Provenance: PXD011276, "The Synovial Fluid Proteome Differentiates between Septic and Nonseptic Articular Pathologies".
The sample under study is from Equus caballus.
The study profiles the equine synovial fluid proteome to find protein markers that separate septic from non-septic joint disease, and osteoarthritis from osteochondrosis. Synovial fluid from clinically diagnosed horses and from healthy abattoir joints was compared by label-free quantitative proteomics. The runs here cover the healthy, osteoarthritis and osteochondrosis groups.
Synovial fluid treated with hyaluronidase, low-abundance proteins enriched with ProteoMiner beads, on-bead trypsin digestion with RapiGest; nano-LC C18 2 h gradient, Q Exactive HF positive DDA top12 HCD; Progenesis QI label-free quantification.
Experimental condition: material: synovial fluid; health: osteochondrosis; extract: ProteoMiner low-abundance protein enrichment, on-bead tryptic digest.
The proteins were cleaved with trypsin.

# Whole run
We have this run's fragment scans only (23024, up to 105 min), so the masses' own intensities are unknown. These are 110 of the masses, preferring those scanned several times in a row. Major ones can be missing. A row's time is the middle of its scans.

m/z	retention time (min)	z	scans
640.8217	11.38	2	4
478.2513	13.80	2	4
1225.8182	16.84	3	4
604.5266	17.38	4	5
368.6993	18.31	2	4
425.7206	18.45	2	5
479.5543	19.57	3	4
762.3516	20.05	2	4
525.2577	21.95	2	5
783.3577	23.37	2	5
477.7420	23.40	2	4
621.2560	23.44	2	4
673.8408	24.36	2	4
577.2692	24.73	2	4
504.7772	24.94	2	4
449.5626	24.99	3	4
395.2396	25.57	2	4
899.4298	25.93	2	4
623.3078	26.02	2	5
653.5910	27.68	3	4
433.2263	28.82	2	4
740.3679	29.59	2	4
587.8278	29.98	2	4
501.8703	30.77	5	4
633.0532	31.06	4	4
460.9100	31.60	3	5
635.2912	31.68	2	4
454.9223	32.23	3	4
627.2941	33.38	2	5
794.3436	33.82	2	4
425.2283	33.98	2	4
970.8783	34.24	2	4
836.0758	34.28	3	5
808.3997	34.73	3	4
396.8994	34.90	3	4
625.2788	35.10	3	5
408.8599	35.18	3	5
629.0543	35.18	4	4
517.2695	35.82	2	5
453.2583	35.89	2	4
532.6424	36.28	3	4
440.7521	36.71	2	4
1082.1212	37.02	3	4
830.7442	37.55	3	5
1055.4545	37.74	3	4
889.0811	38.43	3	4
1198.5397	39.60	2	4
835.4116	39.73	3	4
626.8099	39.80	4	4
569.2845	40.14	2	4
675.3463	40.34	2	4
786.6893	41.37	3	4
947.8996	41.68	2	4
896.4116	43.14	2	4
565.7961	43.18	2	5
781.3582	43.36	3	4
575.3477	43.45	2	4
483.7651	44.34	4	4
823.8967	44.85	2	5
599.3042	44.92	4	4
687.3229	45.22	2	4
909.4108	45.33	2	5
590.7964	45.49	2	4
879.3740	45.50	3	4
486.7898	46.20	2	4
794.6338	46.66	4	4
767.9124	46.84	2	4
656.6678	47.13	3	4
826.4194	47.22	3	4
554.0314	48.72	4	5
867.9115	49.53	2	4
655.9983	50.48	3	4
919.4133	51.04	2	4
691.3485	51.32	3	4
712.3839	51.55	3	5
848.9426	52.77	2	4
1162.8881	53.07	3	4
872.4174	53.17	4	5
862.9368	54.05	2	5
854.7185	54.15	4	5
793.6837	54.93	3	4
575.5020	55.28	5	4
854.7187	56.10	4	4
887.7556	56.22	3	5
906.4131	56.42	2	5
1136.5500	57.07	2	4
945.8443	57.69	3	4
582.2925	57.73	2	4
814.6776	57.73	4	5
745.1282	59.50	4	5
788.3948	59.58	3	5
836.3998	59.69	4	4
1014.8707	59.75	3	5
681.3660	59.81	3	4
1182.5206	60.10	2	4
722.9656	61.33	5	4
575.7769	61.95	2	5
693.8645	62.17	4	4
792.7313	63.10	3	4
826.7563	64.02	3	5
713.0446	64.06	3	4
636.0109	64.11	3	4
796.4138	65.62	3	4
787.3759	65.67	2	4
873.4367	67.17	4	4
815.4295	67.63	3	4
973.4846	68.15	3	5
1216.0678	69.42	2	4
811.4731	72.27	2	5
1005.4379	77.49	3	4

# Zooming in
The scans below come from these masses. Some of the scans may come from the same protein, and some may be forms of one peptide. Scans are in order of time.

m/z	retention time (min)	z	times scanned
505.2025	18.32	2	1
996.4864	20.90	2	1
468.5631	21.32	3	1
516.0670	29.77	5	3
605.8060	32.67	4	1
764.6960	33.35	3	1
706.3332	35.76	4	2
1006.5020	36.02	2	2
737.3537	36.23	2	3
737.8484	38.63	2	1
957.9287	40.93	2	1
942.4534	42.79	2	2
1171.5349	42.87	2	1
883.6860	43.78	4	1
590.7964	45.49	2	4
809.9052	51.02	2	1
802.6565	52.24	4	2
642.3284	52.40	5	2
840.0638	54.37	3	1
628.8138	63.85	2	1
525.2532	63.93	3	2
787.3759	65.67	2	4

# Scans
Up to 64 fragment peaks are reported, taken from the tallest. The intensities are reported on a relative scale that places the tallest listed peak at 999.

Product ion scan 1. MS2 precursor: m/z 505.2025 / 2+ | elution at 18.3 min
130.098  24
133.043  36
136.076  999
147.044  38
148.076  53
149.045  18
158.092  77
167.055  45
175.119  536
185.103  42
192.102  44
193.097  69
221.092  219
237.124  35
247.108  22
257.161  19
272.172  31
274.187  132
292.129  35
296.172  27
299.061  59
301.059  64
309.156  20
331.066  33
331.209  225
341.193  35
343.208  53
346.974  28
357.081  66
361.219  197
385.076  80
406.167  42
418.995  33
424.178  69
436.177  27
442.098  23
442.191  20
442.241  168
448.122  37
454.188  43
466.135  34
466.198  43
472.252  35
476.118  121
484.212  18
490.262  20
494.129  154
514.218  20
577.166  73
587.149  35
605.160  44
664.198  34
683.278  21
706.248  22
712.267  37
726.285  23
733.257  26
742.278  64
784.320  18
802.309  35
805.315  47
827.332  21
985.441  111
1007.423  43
Peak labels: 175.12 y1; 274.19 y2; 361.22 y3; 514.22 y4; 158.09 y1-NH3; 257.16 y2-NH3; 343.21 y3-H2O; 247.11 b2-H2O; 237.12 a2; 385.08 int AC[+57.0215]E[+23.9581]; 133.04 imm. C(cam); 136.08 imm. Y
Sequence: YTAC[+57.0215]ESVR with an aluminium ion in place of three protons (+23.958 Da) (unlocalised)
Confidence in the match: 0.90
Could also be: none close

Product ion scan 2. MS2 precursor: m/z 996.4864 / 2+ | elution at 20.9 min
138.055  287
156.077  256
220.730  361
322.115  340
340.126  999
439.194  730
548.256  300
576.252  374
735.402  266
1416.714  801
Peak labels: 735.40 y6; 1416.71 y12; 340.13 b3; 439.19 b4; 576.25 b5; 322.12 b3-H2O; 548.26 a5
Sequence: SDHVHPVC[+57.0215]LPDKETTTR
Confidence in the match: 0.90
Could also be: none close

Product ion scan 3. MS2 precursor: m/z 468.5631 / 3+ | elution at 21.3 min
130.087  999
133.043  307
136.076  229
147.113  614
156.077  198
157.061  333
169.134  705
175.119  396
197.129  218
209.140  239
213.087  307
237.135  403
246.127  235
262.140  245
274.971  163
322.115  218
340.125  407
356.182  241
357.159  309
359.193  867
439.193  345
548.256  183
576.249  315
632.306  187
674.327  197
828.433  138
Relative to scan 2, the neutral mass is about 588.29 Da lighter. The peaks in common include that scan's b3, b4 and b5. Shifted by that mass: scan 2's y6 to 147.11 (y1 here), y12 to 828.43 (y7 here).
Peak labels: 147.11 y1; 262.14 y2; 359.19 y3; 632.31 y5; 828.43 y7; 340.13 b3; 439.19 b4; 576.25 b5; 130.09 y1-NH3; 322.12 b3-H2O; 548.26 a5; 169.13 int PV-CO; 197.13 int PV; 209.14 int HV-CO; 213.09 int PD; 237.14 int HV; 357.16 int PVC[+57.0215]; 133.04 imm. C(cam)
Sequence: SDHVHPVC[+57.0215]LPDK
Confidence in the match: 0.99
Could also be: none close

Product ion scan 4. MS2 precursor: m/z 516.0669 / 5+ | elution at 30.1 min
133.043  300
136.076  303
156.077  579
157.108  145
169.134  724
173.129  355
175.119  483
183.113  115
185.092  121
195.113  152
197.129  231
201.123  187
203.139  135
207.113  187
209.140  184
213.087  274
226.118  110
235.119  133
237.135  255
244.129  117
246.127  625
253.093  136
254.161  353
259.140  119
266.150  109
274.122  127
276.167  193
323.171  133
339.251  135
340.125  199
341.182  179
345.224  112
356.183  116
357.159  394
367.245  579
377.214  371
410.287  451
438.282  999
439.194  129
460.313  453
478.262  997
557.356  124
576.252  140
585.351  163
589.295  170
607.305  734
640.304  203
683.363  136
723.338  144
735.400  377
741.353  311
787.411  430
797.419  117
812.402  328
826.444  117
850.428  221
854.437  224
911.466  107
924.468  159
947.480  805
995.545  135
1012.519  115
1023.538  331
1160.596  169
Compared with scan 2, this peptide measures about 584.34 Da heavier. Recurring here: that scan's y6. Moved by the same mass: that scan's b3 to 924.47 (b8 here), b4 to 1023.54 (b9 here), b5 to 1160.60 (b10 here).
Peak labels: 175.12 y1; 276.17 y2; 377.21 y3; 478.26 y4; 607.31 y5; 735.40 y6; 850.43 y7; 947.48 y8; 254.16 b2; 367.25 b3; 438.28 b4; 585.35 b5; 787.41 b7; 924.47 b8; 1023.54 b9; 1160.60 b10; 157.11 y1-H2O; 259.14 y2-NH3; 589.30 y5-H2O; 237.14 b2-NH3; 339.25 a3; 410.29 a4; 557.36 a5; 995.55 a9; 169.13 int PV-CO; 185.09 int PD-CO; 197.13 int PV; 213.09 int PD; 235.12 int HP; 244.13 int DK; 246.13 int C[+57.0215]L-CO; 253.09 int DH; 274.12 int C[+57.0215]L; 340.13 int SDH; 341.18 int PDK; 357.16 int PVC[+57.0215]; 439.19 int SDHV; 133.04 imm. C(cam)
Sequence: RPIAFSDHVHPVC[+57.0215]LPDKETTTR
Confidence in the match: 0.99
Could also be: none close

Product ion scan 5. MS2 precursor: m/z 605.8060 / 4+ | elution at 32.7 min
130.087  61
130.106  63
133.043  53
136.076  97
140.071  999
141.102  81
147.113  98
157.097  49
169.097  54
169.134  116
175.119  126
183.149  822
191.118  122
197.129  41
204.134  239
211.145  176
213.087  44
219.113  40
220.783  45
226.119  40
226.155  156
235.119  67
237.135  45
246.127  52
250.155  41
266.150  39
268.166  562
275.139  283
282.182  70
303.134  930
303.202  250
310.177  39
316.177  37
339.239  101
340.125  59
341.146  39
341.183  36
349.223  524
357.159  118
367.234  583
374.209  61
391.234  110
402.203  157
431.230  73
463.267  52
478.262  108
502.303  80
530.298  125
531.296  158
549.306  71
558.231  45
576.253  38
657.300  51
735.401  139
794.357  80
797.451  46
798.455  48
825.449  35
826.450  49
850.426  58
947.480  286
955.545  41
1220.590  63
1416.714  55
Against scan 4, this peptide measures about 156.10 Da lighter. Shared peaks include that scan's y1, y4, y6, y7 and y8. Shifted by that mass: scan 4's b3 to 211.15 (b2 here), b4 to 282.18 (b3 here).
Peak labels: 175.12 y1; 478.26 y4; 735.40 y6; 850.43 y7; 947.48 y8; 1220.59 y10; 1416.71 y12; 211.15 b2; 282.18 b3; 183.15 a2; 340.13 int SDH; 341.18 int PDK; 357.16 int PVC[+57.0215]; 133.04 imm. C(cam)
Sequence: PIAFSDHVHPVC[+57.0215]LPDKETTTR
Confidence in the match: 0.90
Could also be: none close

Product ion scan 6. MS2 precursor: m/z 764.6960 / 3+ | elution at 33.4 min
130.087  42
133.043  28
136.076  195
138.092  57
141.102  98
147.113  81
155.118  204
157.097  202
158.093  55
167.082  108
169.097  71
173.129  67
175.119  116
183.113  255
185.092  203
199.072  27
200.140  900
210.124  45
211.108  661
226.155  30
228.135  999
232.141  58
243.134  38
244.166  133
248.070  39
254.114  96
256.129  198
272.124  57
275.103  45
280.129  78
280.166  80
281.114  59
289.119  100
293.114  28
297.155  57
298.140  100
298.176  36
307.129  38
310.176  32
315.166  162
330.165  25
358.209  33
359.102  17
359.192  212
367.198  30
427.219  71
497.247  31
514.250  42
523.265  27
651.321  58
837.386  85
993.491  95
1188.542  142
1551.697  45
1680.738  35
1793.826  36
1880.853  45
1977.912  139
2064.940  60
Peak labels: 175.12 y1; 232.14 y2; 523.27 y4; 651.32 y5; 837.39 y7; 993.49 y8; 497.25 y8++; 1551.70 y13; 1680.74 y14; 1793.83 y15; 1880.85 y16; 1977.91 y17; 2064.94 y18; 228.14 b2; 315.17 b3; 158.09 y1-NH3; 1188.54 y10-NH3; 210.12 b2-H2O; 211.11 b2-NH3; 297.16 b3-H2O; 298.14 b3-NH3; 200.14 a2; 157.10 int SP-CO; 167.08 int SP-H2O; 185.09 int SP; 243.13 int LE; 248.07 int SC[+57.0215]; 254.11 int SPS-H2O; 272.12 int SPS; 280.17 int LSP-H2O; 298.18 int LSP; 330.17 int SLE; 427.22 int PSLE; 514.25 int PSLES; 133.04 imm. C(cam); 136.08 imm. Y
Sequence: NLSPSLESC[+57.0215]VPDRGQ[+0.9840]QYQGR
Confidence in the match: 0.95
Could also be: none close

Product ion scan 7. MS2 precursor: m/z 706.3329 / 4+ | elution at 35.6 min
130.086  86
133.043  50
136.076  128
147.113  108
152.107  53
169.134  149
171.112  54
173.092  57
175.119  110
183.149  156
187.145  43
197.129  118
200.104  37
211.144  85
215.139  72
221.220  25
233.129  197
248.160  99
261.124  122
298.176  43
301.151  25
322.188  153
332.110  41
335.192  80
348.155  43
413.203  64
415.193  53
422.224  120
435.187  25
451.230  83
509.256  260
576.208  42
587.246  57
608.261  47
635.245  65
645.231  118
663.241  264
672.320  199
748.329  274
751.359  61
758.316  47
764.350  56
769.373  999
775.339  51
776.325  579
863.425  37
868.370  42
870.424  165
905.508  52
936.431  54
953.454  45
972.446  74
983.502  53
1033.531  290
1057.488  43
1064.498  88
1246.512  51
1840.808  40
Peak labels: nothing assigned
Sequence: unassigned

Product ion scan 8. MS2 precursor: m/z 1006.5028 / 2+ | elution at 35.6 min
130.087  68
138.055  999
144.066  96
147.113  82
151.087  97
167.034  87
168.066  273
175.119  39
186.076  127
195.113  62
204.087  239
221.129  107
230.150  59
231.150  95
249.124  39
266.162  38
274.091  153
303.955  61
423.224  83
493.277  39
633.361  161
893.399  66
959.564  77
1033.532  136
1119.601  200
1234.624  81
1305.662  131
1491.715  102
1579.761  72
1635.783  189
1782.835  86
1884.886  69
Peak labels: 147.11 y1; 423.22 y3; 633.36 y5; 959.56 y8; 1119.60 y9; 1234.62 y10; 1305.66 y11; 1491.72 y13; 1635.78 y15; 1782.84 y16; 230.15 b2; 893.40 b9; 130.09 y1-NH3
Sequence: KTFGSGEADC[+57.0215]GLRPLFEK
Confidence in the match: 0.99
Could also be: none close

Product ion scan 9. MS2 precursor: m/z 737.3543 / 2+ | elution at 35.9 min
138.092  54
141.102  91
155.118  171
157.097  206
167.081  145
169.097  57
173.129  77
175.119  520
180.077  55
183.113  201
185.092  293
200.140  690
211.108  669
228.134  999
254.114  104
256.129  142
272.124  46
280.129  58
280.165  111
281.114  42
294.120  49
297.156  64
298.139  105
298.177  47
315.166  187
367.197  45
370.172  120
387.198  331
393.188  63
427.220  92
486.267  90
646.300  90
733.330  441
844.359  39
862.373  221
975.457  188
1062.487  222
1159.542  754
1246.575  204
Relative to scan 6, the neutral mass is about 818.37 Da lighter. The peaks in common include that scan's b2, b3 and y1. Moved by the same mass: that scan's y13 to 733.33 (y6 here), y14 to 862.37 (y7 here), y15 to 975.46 (y8 here), y16 to 1062.49 (y9 here), y17 to 1159.54 (y10 here).
Peak labels: 175.12 y1; 387.20 y3; 486.27 y4; 646.30 y5; 733.33 y6; 862.37 y7; 975.46 y8; 1062.49 y9; 1159.54 y10; 1246.58 y11; 228.13 b2; 315.17 b3; 370.17 y3-NH3; 844.36 y7-H2O; 211.11 b2-NH3; 297.16 b3-H2O; 298.14 b3-NH3; 200.14 a2; 157.10 int SP-CO; 167.08 int SP-H2O; 185.09 int SP; 254.11 int SPS-H2O; 272.12 int SPS; 280.17 int LSP-H2O; 298.18 int LSP; 427.22 int PSLE
Sequence: NLSPSLESC[+57.0215]VPDR
Confidence in the match: 0.99
Could also be: none close

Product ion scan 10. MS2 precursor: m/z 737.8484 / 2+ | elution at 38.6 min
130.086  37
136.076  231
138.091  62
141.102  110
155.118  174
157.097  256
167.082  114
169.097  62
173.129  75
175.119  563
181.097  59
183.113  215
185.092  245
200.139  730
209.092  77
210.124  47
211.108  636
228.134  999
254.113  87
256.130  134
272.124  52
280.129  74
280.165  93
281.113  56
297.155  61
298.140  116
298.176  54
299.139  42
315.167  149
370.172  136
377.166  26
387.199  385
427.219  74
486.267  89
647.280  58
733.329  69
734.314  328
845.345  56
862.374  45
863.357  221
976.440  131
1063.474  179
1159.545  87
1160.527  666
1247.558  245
Peak labels: nothing assigned
Sequence: unassigned

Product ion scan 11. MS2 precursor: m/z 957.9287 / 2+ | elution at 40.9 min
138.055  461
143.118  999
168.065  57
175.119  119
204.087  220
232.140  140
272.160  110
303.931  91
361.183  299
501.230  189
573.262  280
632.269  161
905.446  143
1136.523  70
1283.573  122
Peak labels: 175.12 y1; 232.14 y2; 361.18 y3; 573.26 y5; 905.45 y8; 1136.52 y10; 1283.57 y11; 272.16 b2; 501.23 b4; 632.27 b5; 143.12 a1
Sequence: [+57.0215]-ITDNMFC[+57.0215]AGFKPDEGR
Confidence in the match: 0.75
Could also be: none close

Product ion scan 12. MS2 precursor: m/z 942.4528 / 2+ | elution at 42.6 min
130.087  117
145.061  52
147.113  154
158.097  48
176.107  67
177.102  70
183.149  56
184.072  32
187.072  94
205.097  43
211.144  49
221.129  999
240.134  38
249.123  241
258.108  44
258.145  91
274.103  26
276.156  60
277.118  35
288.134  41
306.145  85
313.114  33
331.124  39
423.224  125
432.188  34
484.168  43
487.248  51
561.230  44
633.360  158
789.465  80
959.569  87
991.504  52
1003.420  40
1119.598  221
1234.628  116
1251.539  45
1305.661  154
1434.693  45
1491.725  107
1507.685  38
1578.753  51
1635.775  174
Compared with scan 8, the neutral mass is about 128.10 Da lighter. Shared peaks include that scan's y3, y5, y8, y9, y10, y11, y13 and y15.
Peak labels: 147.11 y1; 276.16 y2; 423.22 y3; 633.36 y5; 789.47 y6; 959.57 y8; 1119.60 y9; 1234.63 y10; 1305.66 y11; 1434.69 y12; 1491.73 y13; 1578.75 y14; 1635.78 y15; 249.12 b2; 306.15 b3; 1251.54 b12; 130.09 y1-NH3; 258.15 y2-H2O; 288.13 b3-H2O; 432.19 b5-H2O; 561.23 b6-H2O; 221.13 a2; 145.06 int GS; 177.10 int FG-CO; 183.15 int PL-CO; 187.07 int GE; 205.10 int FG; 211.14 int PL; 258.11 int GEA; 274.10 int SGE; 277.12 int FE; 331.12 int GSGE; 487.25 int C[+57.0215]GLR
Sequence: TFGSGEADC[+57.0215]GLRPLFEK
Confidence in the match: 0.99
Could also be: none close

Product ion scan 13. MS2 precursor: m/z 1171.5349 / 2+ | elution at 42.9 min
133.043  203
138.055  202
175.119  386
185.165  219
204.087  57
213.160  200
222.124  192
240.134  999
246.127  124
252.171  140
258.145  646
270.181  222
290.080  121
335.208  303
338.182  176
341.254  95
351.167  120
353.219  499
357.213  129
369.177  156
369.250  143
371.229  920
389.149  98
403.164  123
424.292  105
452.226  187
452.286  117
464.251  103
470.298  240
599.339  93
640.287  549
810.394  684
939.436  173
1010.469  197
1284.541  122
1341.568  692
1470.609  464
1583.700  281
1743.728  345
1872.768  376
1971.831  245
Peak labels: 175.12 y1; 338.18 y2; 452.23 y3; 640.29 y5; 810.39 y7; 939.44 y8; 1010.47 y9; 1284.54 y11; 1341.57 y12; 1470.61 y13; 1583.70 y14; 1743.73 y15; 1872.77 y16; 1971.83 y17; 258.15 b2; 371.23 b3; 470.30 b4; 599.34 b5; 240.13 b2-H2O; 353.22 b3-H2O; 452.29 b4-H2O; 185.17 int LV-CO; 213.16 int LV; 290.08 int EC[+57.0215]; 341.25 int KLV; 389.15 int VEC[+57.0215]; 403.16 int EC[+57.0215]L; 133.04 imm. C(cam)
Sequence: EKLVEC[+57.0215]LEGNC[+57.0215]AEGLGMNYR
Confidence in the match: 0.99
Could also be: none close

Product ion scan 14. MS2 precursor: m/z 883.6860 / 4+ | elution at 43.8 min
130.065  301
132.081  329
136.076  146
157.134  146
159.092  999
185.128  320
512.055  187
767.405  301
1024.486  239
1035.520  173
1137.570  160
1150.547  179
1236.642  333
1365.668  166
Peak labels: 1035.52 y8; 1150.55 y9; 1365.67 y11; 185.13 b2; 767.41 b8; 1024.49 b10; 1137.57 b11; 1236.64 b12; 157.13 a2; 159.09 imm. W
Sequence: LAVTTHGSPC[+57.0215]LVWASSDAEALSKDQDFNREVK
Confidence in the match: 0.90
Could also be: none close

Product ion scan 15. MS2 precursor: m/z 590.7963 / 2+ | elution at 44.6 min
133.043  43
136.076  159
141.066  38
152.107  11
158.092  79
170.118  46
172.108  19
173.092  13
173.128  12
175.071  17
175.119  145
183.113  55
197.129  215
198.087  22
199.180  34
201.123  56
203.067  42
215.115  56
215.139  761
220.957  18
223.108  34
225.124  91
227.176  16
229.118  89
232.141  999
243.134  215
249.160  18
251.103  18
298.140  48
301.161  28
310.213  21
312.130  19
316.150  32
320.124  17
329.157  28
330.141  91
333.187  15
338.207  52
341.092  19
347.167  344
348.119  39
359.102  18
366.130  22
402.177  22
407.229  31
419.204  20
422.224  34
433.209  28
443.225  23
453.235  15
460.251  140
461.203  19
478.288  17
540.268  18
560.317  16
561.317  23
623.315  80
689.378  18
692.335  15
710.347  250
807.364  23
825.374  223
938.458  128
Peak labels: 175.12 y1; 232.14 y2; 347.17 y3; 460.25 y4; 623.32 y5; 710.35 y6; 825.37 y7; 938.46 y8; 243.13 b2; 158.09 y1-NH3; 215.12 y2-NH3; 329.16 y3-H2O; 330.14 y3-NH3; 443.23 y4-NH3; 692.34 y6-H2O; 807.36 y7-H2O; 225.12 b2-H2O; 338.21 b3-H2O; 453.24 b4-H2O; 540.27 b5-H2O; 215.14 a2; 175.07 int DS-CO; 199.18 int LL-CO; 201.12 int LD-CO; 203.07 int DS; 223.11 int SY-CO; 227.18 int LL; 229.12 int LD; 251.10 int SY; 298.14 int LDS-H2O; 316.15 int LDS; 348.12 int DSY-H2O; 366.13 int DSY; 136.08 imm. Y
Sequence: ELLDSYIDGR
Confidence in the match: 0.99
Could also be: none close

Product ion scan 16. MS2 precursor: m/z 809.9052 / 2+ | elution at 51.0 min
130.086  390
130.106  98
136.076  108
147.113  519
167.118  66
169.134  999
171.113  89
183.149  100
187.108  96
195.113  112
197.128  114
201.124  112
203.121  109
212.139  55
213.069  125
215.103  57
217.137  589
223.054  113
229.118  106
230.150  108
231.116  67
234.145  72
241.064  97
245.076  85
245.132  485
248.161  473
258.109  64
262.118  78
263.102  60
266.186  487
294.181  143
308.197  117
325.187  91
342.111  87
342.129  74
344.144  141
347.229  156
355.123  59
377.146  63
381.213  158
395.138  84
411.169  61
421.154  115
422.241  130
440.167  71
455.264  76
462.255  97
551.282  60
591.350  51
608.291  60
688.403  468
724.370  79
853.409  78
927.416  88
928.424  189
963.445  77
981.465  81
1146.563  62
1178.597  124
Peak labels: 147.11 y1; 234.15 y2; 381.21 y3; 591.35 y5; 688.40 y6; 1146.56 y10; 245.13 b2; 130.09 y1-NH3; 217.14 a2; 308.20 int PPI; 342.13 int DEP; 344.14 int VED; 455.26 int PPIF
Sequence: IMVEDVDEPPIFSK
Confidence in the match: 0.99
Could also be: none close

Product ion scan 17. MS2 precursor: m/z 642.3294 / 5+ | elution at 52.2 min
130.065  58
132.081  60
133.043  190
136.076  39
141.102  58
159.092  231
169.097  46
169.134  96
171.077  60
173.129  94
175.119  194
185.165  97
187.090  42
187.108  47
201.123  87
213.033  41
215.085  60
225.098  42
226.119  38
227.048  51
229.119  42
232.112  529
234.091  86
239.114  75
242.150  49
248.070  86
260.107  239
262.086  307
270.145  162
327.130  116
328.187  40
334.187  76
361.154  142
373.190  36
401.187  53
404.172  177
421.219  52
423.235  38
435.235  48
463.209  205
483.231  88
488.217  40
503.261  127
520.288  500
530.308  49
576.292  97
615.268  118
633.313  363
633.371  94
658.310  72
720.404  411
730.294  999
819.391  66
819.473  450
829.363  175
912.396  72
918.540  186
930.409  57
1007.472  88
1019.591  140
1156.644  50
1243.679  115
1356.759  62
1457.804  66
Peak labels: 175.12 y1; 423.24 y3; 520.29 y4; 633.37 y5; 720.40 y6; 819.47 y7; 918.54 y8; 1019.59 y9; 1156.64 y10; 1243.68 y11; 1356.76 y12; 1457.80 y13; 248.07 b2; 404.17 b3; 615.27 b5; 730.29 b6; 829.36 b7; 930.41 b8; 503.26 y4-NH3; 912.40 b8-H2O; 169.10 int VS-H2O; 173.13 int VT-CO; 187.11 int VS; 201.12 int VT; 225.10 int SH; 229.12 int LD; 232.11 int C[+57.0215]V-CO; 234.09 int TC[+57.0215]-CO; 239.11 int HT; 260.11 int C[+57.0215]V; 262.09 int TC[+57.0215]; 327.13 int PND; 328.19 int VLD; 334.19 int PVH; 361.15 int VTC[+57.0215]; 373.19 int C[+57.0215]VL; 435.24 int PVHT; 483.23 int RPND; 488.22 int C[+57.0215]VLD; 133.04 imm. C(cam)
Sequence: SC[+57.0215]RPNDVTC[+57.0215]VLDPVHTISHTVVSLPTFR
Confidence in the match: 0.99
Could also be: none close

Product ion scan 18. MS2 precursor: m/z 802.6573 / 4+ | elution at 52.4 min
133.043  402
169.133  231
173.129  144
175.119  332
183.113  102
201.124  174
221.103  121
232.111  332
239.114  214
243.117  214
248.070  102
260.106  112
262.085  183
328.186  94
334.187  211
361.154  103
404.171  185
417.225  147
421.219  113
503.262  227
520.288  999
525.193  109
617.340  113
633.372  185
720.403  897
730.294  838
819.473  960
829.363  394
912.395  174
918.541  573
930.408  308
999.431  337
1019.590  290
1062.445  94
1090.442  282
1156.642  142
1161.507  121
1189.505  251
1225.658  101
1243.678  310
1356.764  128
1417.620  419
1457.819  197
The same neutral mass as scan 17, at another charge and at about the same time. The peaks in common include scan 17's y6, y7, y8, y9, y10, y11, y12 and y13.
Peak labels: 175.12 y1; 520.29 y4; 633.37 y5; 720.40 y6; 819.47 y7; 918.54 y8; 1019.59 y9; 1156.64 y10; 1243.68 y11; 1356.76 y12; 1457.82 y13; 248.07 b2; 404.17 b3; 730.29 b6; 829.36 b7; 930.41 b8; 1090.44 b9; 1189.51 b10; 1417.62 b12; 503.26 y4-NH3; 912.40 b8-H2O; 1062.45 a9; 1161.51 a10; 173.13 int VT-CO; 183.11 int VT-H2O; 201.12 int VT; 221.10 int HT-H2O; 232.11 int C[+57.0215]V-CO; 239.11 int HT; 260.11 int C[+57.0215]V; 262.09 int TC[+57.0215]; 328.19 int VLD; 334.19 int PVH; 361.15 int VTC[+57.0215]; 133.04 imm. C(cam)
Sequence: SC[+57.0215]RPNDVTC[+57.0215]VLDPVHTISHTVVSLPTFR
Confidence in the match: 0.99
Could also be: none close

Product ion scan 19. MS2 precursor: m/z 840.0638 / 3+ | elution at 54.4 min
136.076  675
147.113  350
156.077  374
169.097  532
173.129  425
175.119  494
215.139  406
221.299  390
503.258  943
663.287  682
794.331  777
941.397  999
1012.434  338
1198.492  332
Peak labels: 175.12 y1; 503.26 y5; 663.29 y6; 794.33 y7; 941.40 y8; 1012.43 y9; 1198.49 y11; 215.14 a2
Sequence: ELGSPHGISLETVDAAFMC[+57.0215]PGSSR
Confidence in the match: 0.90
Could also be: none close

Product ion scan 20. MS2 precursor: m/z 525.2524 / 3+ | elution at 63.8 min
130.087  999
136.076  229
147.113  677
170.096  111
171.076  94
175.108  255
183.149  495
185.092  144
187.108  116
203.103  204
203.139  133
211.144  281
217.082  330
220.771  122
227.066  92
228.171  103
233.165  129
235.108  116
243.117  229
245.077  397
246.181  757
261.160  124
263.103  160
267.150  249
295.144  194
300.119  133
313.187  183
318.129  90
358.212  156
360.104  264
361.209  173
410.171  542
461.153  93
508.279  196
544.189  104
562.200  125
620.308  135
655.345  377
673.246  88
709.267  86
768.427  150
Peak labels: 147.11 y1; 246.18 y2; 361.21 y3; 508.28 y4; 655.35 y5; 768.43 y6; 203.10 b2; 318.13 b3; 562.20 b5; 709.27 b6; 130.09 y1-NH3; 228.17 y2-H2O; 185.09 b2-H2O; 300.12 b3-H2O; 544.19 b5-H2O; 175.11 a2; 183.15 int PL-CO; 211.14 int PL; 217.08 int TD; 227.07 int DE-H2O; 233.17 int LF-CO; 235.11 int DF-CO; 245.08 int DE; 261.16 int LF; 263.10 int DF; 267.15 int FF-CO; 295.14 int FF; 358.21 int FPL; 360.10 int DED; 410.17 int FFD; 461.15 int TDED; 620.31 int PLFFD
Sequence: TTDEDFPLFFDVK
Confidence in the match: 0.99
Could also be: none close

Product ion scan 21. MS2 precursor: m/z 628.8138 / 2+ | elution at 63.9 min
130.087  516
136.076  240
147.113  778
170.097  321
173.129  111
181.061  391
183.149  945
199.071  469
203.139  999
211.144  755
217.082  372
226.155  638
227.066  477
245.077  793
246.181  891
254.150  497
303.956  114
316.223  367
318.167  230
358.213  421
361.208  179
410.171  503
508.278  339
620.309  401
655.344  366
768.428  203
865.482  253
Relative to scan 20, the neutral mass is about 317.12 Da lighter. Recurring here: that scan's y1, y2, y3, y4, y5 and y6. Moved by the same mass: that scan's b5 to 245.08 (b2 here).
Peak labels: 147.11 y1; 246.18 y2; 361.21 y3; 508.28 y4; 655.34 y5; 768.43 y6; 865.48 y7; 245.08 b2; 130.09 y1-NH3; 227.07 b2-H2O; 217.08 a2; 183.15 int PL-CO; 211.14 int PL; 358.21 int FPL; 410.17 int FFD; 620.31 int PLFFD
Sequence: EDFPLFFDVK
Confidence in the match: 0.99
Could also be: none close

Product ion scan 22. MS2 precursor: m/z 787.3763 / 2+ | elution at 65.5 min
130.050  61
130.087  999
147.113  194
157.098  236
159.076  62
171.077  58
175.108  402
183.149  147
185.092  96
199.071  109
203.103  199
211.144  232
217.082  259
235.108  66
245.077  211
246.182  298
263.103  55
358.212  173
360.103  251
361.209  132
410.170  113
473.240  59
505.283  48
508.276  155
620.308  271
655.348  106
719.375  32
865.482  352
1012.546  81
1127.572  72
The same neutral mass as scan 20, in a different charge state, but 2 min later. The peaks in common include that scan's b2, y1, y2, y3, y4 and y5.
Peak labels: 147.11 y1; 246.18 y2; 361.21 y3; 508.28 y4; 655.35 y5; 865.48 y7; 1012.55 y8; 1127.57 y9; 203.10 b2; 130.09 y1-NH3; 185.09 b2-H2O; 175.11 a2; 183.15 int PL-CO; 199.07 int TD-H2O; 211.14 int PL; 217.08 int TD; 235.11 int DF-CO; 245.08 int DE; 263.10 int DF; 358.21 int FPL; 360.10 int DED; 410.17 int FFD; 473.24 int DFPL; 505.28 int FPLF; 620.31 int PLFFD; 719.38 int PLFFDV
Sequence: TTDEDFPLFFDVK
Confidence in the match: 0.99
Could also be: none close

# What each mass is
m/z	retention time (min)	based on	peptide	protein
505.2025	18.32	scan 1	YTAC[+57.0215]ESVR + an aluminium ion in place of three protons (+23.958 Da) (site open)	Prothrombin (F7BFJ1)
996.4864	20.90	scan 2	SDHVHPVC[+57.0215]LPDKETTTR	Prothrombin (F7BFJ1)
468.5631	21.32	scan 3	SDHVHPVC[+57.0215]LPDK	Prothrombin (F7BFJ1)
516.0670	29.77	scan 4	RPIAFSDHVHPVC[+57.0215]LPDKETTTR	Prothrombin (F7BFJ1)
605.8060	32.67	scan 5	PIAFSDHVHPVC[+57.0215]LPDKETTTR	Prothrombin (F7BFJ1)
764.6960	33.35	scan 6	NLSPSLESC[+57.0215]VPDRGQ[+0.9840]QYQGR	Prothrombin (F7BFJ1)
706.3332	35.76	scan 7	unassigned	-
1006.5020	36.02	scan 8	KTFGSGEADC[+57.0215]GLRPLFEK	Prothrombin (F7BFJ1)
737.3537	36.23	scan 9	NLSPSLESC[+57.0215]VPDR	Prothrombin (F7BFJ1)
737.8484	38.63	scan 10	unassigned	-
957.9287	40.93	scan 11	[+57.0215]-ITDNMFC[+57.0215]AGFKPDEGR (uncertain)	Prothrombin (F7BFJ1), if the peptide is right
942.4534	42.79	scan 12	TFGSGEADC[+57.0215]GLRPLFEK	Prothrombin (F7BFJ1)
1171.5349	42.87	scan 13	EKLVEC[+57.0215]LEGNC[+57.0215]AEGLGMNYR	Prothrombin (F7BFJ1)
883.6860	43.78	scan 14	LAVTTHGSPC[+57.0215]LVWASSDAEALSKDQDFNREVK	Prothrombin (F7BFJ1)
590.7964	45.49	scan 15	ELLDSYIDGR	Prothrombin (F7BFJ1)
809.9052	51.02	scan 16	IMVEDVDEPPIFSK	CDH6
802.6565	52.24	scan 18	SC[+57.0215]RPNDVTC[+57.0215]VLDPVHTISHTVVSLPTFR	FBLN1
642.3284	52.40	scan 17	SC[+57.0215]RPNDVTC[+57.0215]VLDPVHTISHTVVSLPTFR	FBLN1
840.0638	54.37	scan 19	ELGSPHGISLETVDAAFMC[+57.0215]PGSSR	HPX
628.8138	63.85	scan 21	EDFPLFFDVK	Prothrombin (F7BFJ1)
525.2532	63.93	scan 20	TTDEDFPLFFDVK	Prothrombin (F7BFJ1)
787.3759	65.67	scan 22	TTDEDFPLFFDVK	Prothrombin (F7BFJ1)

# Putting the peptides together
- Scans 1, 2, 3, 4, 5, 6, 8, 9, 12, 13, 14, 15, 20, 21 and 22: 14 peptides of Prothrombin (F2, F7BFJ1). These scans cover residues 88-95, 99-118, 205-256, 315-344, 354-363 and 470-491 of its 622 residues. Scan 11 may belong here too.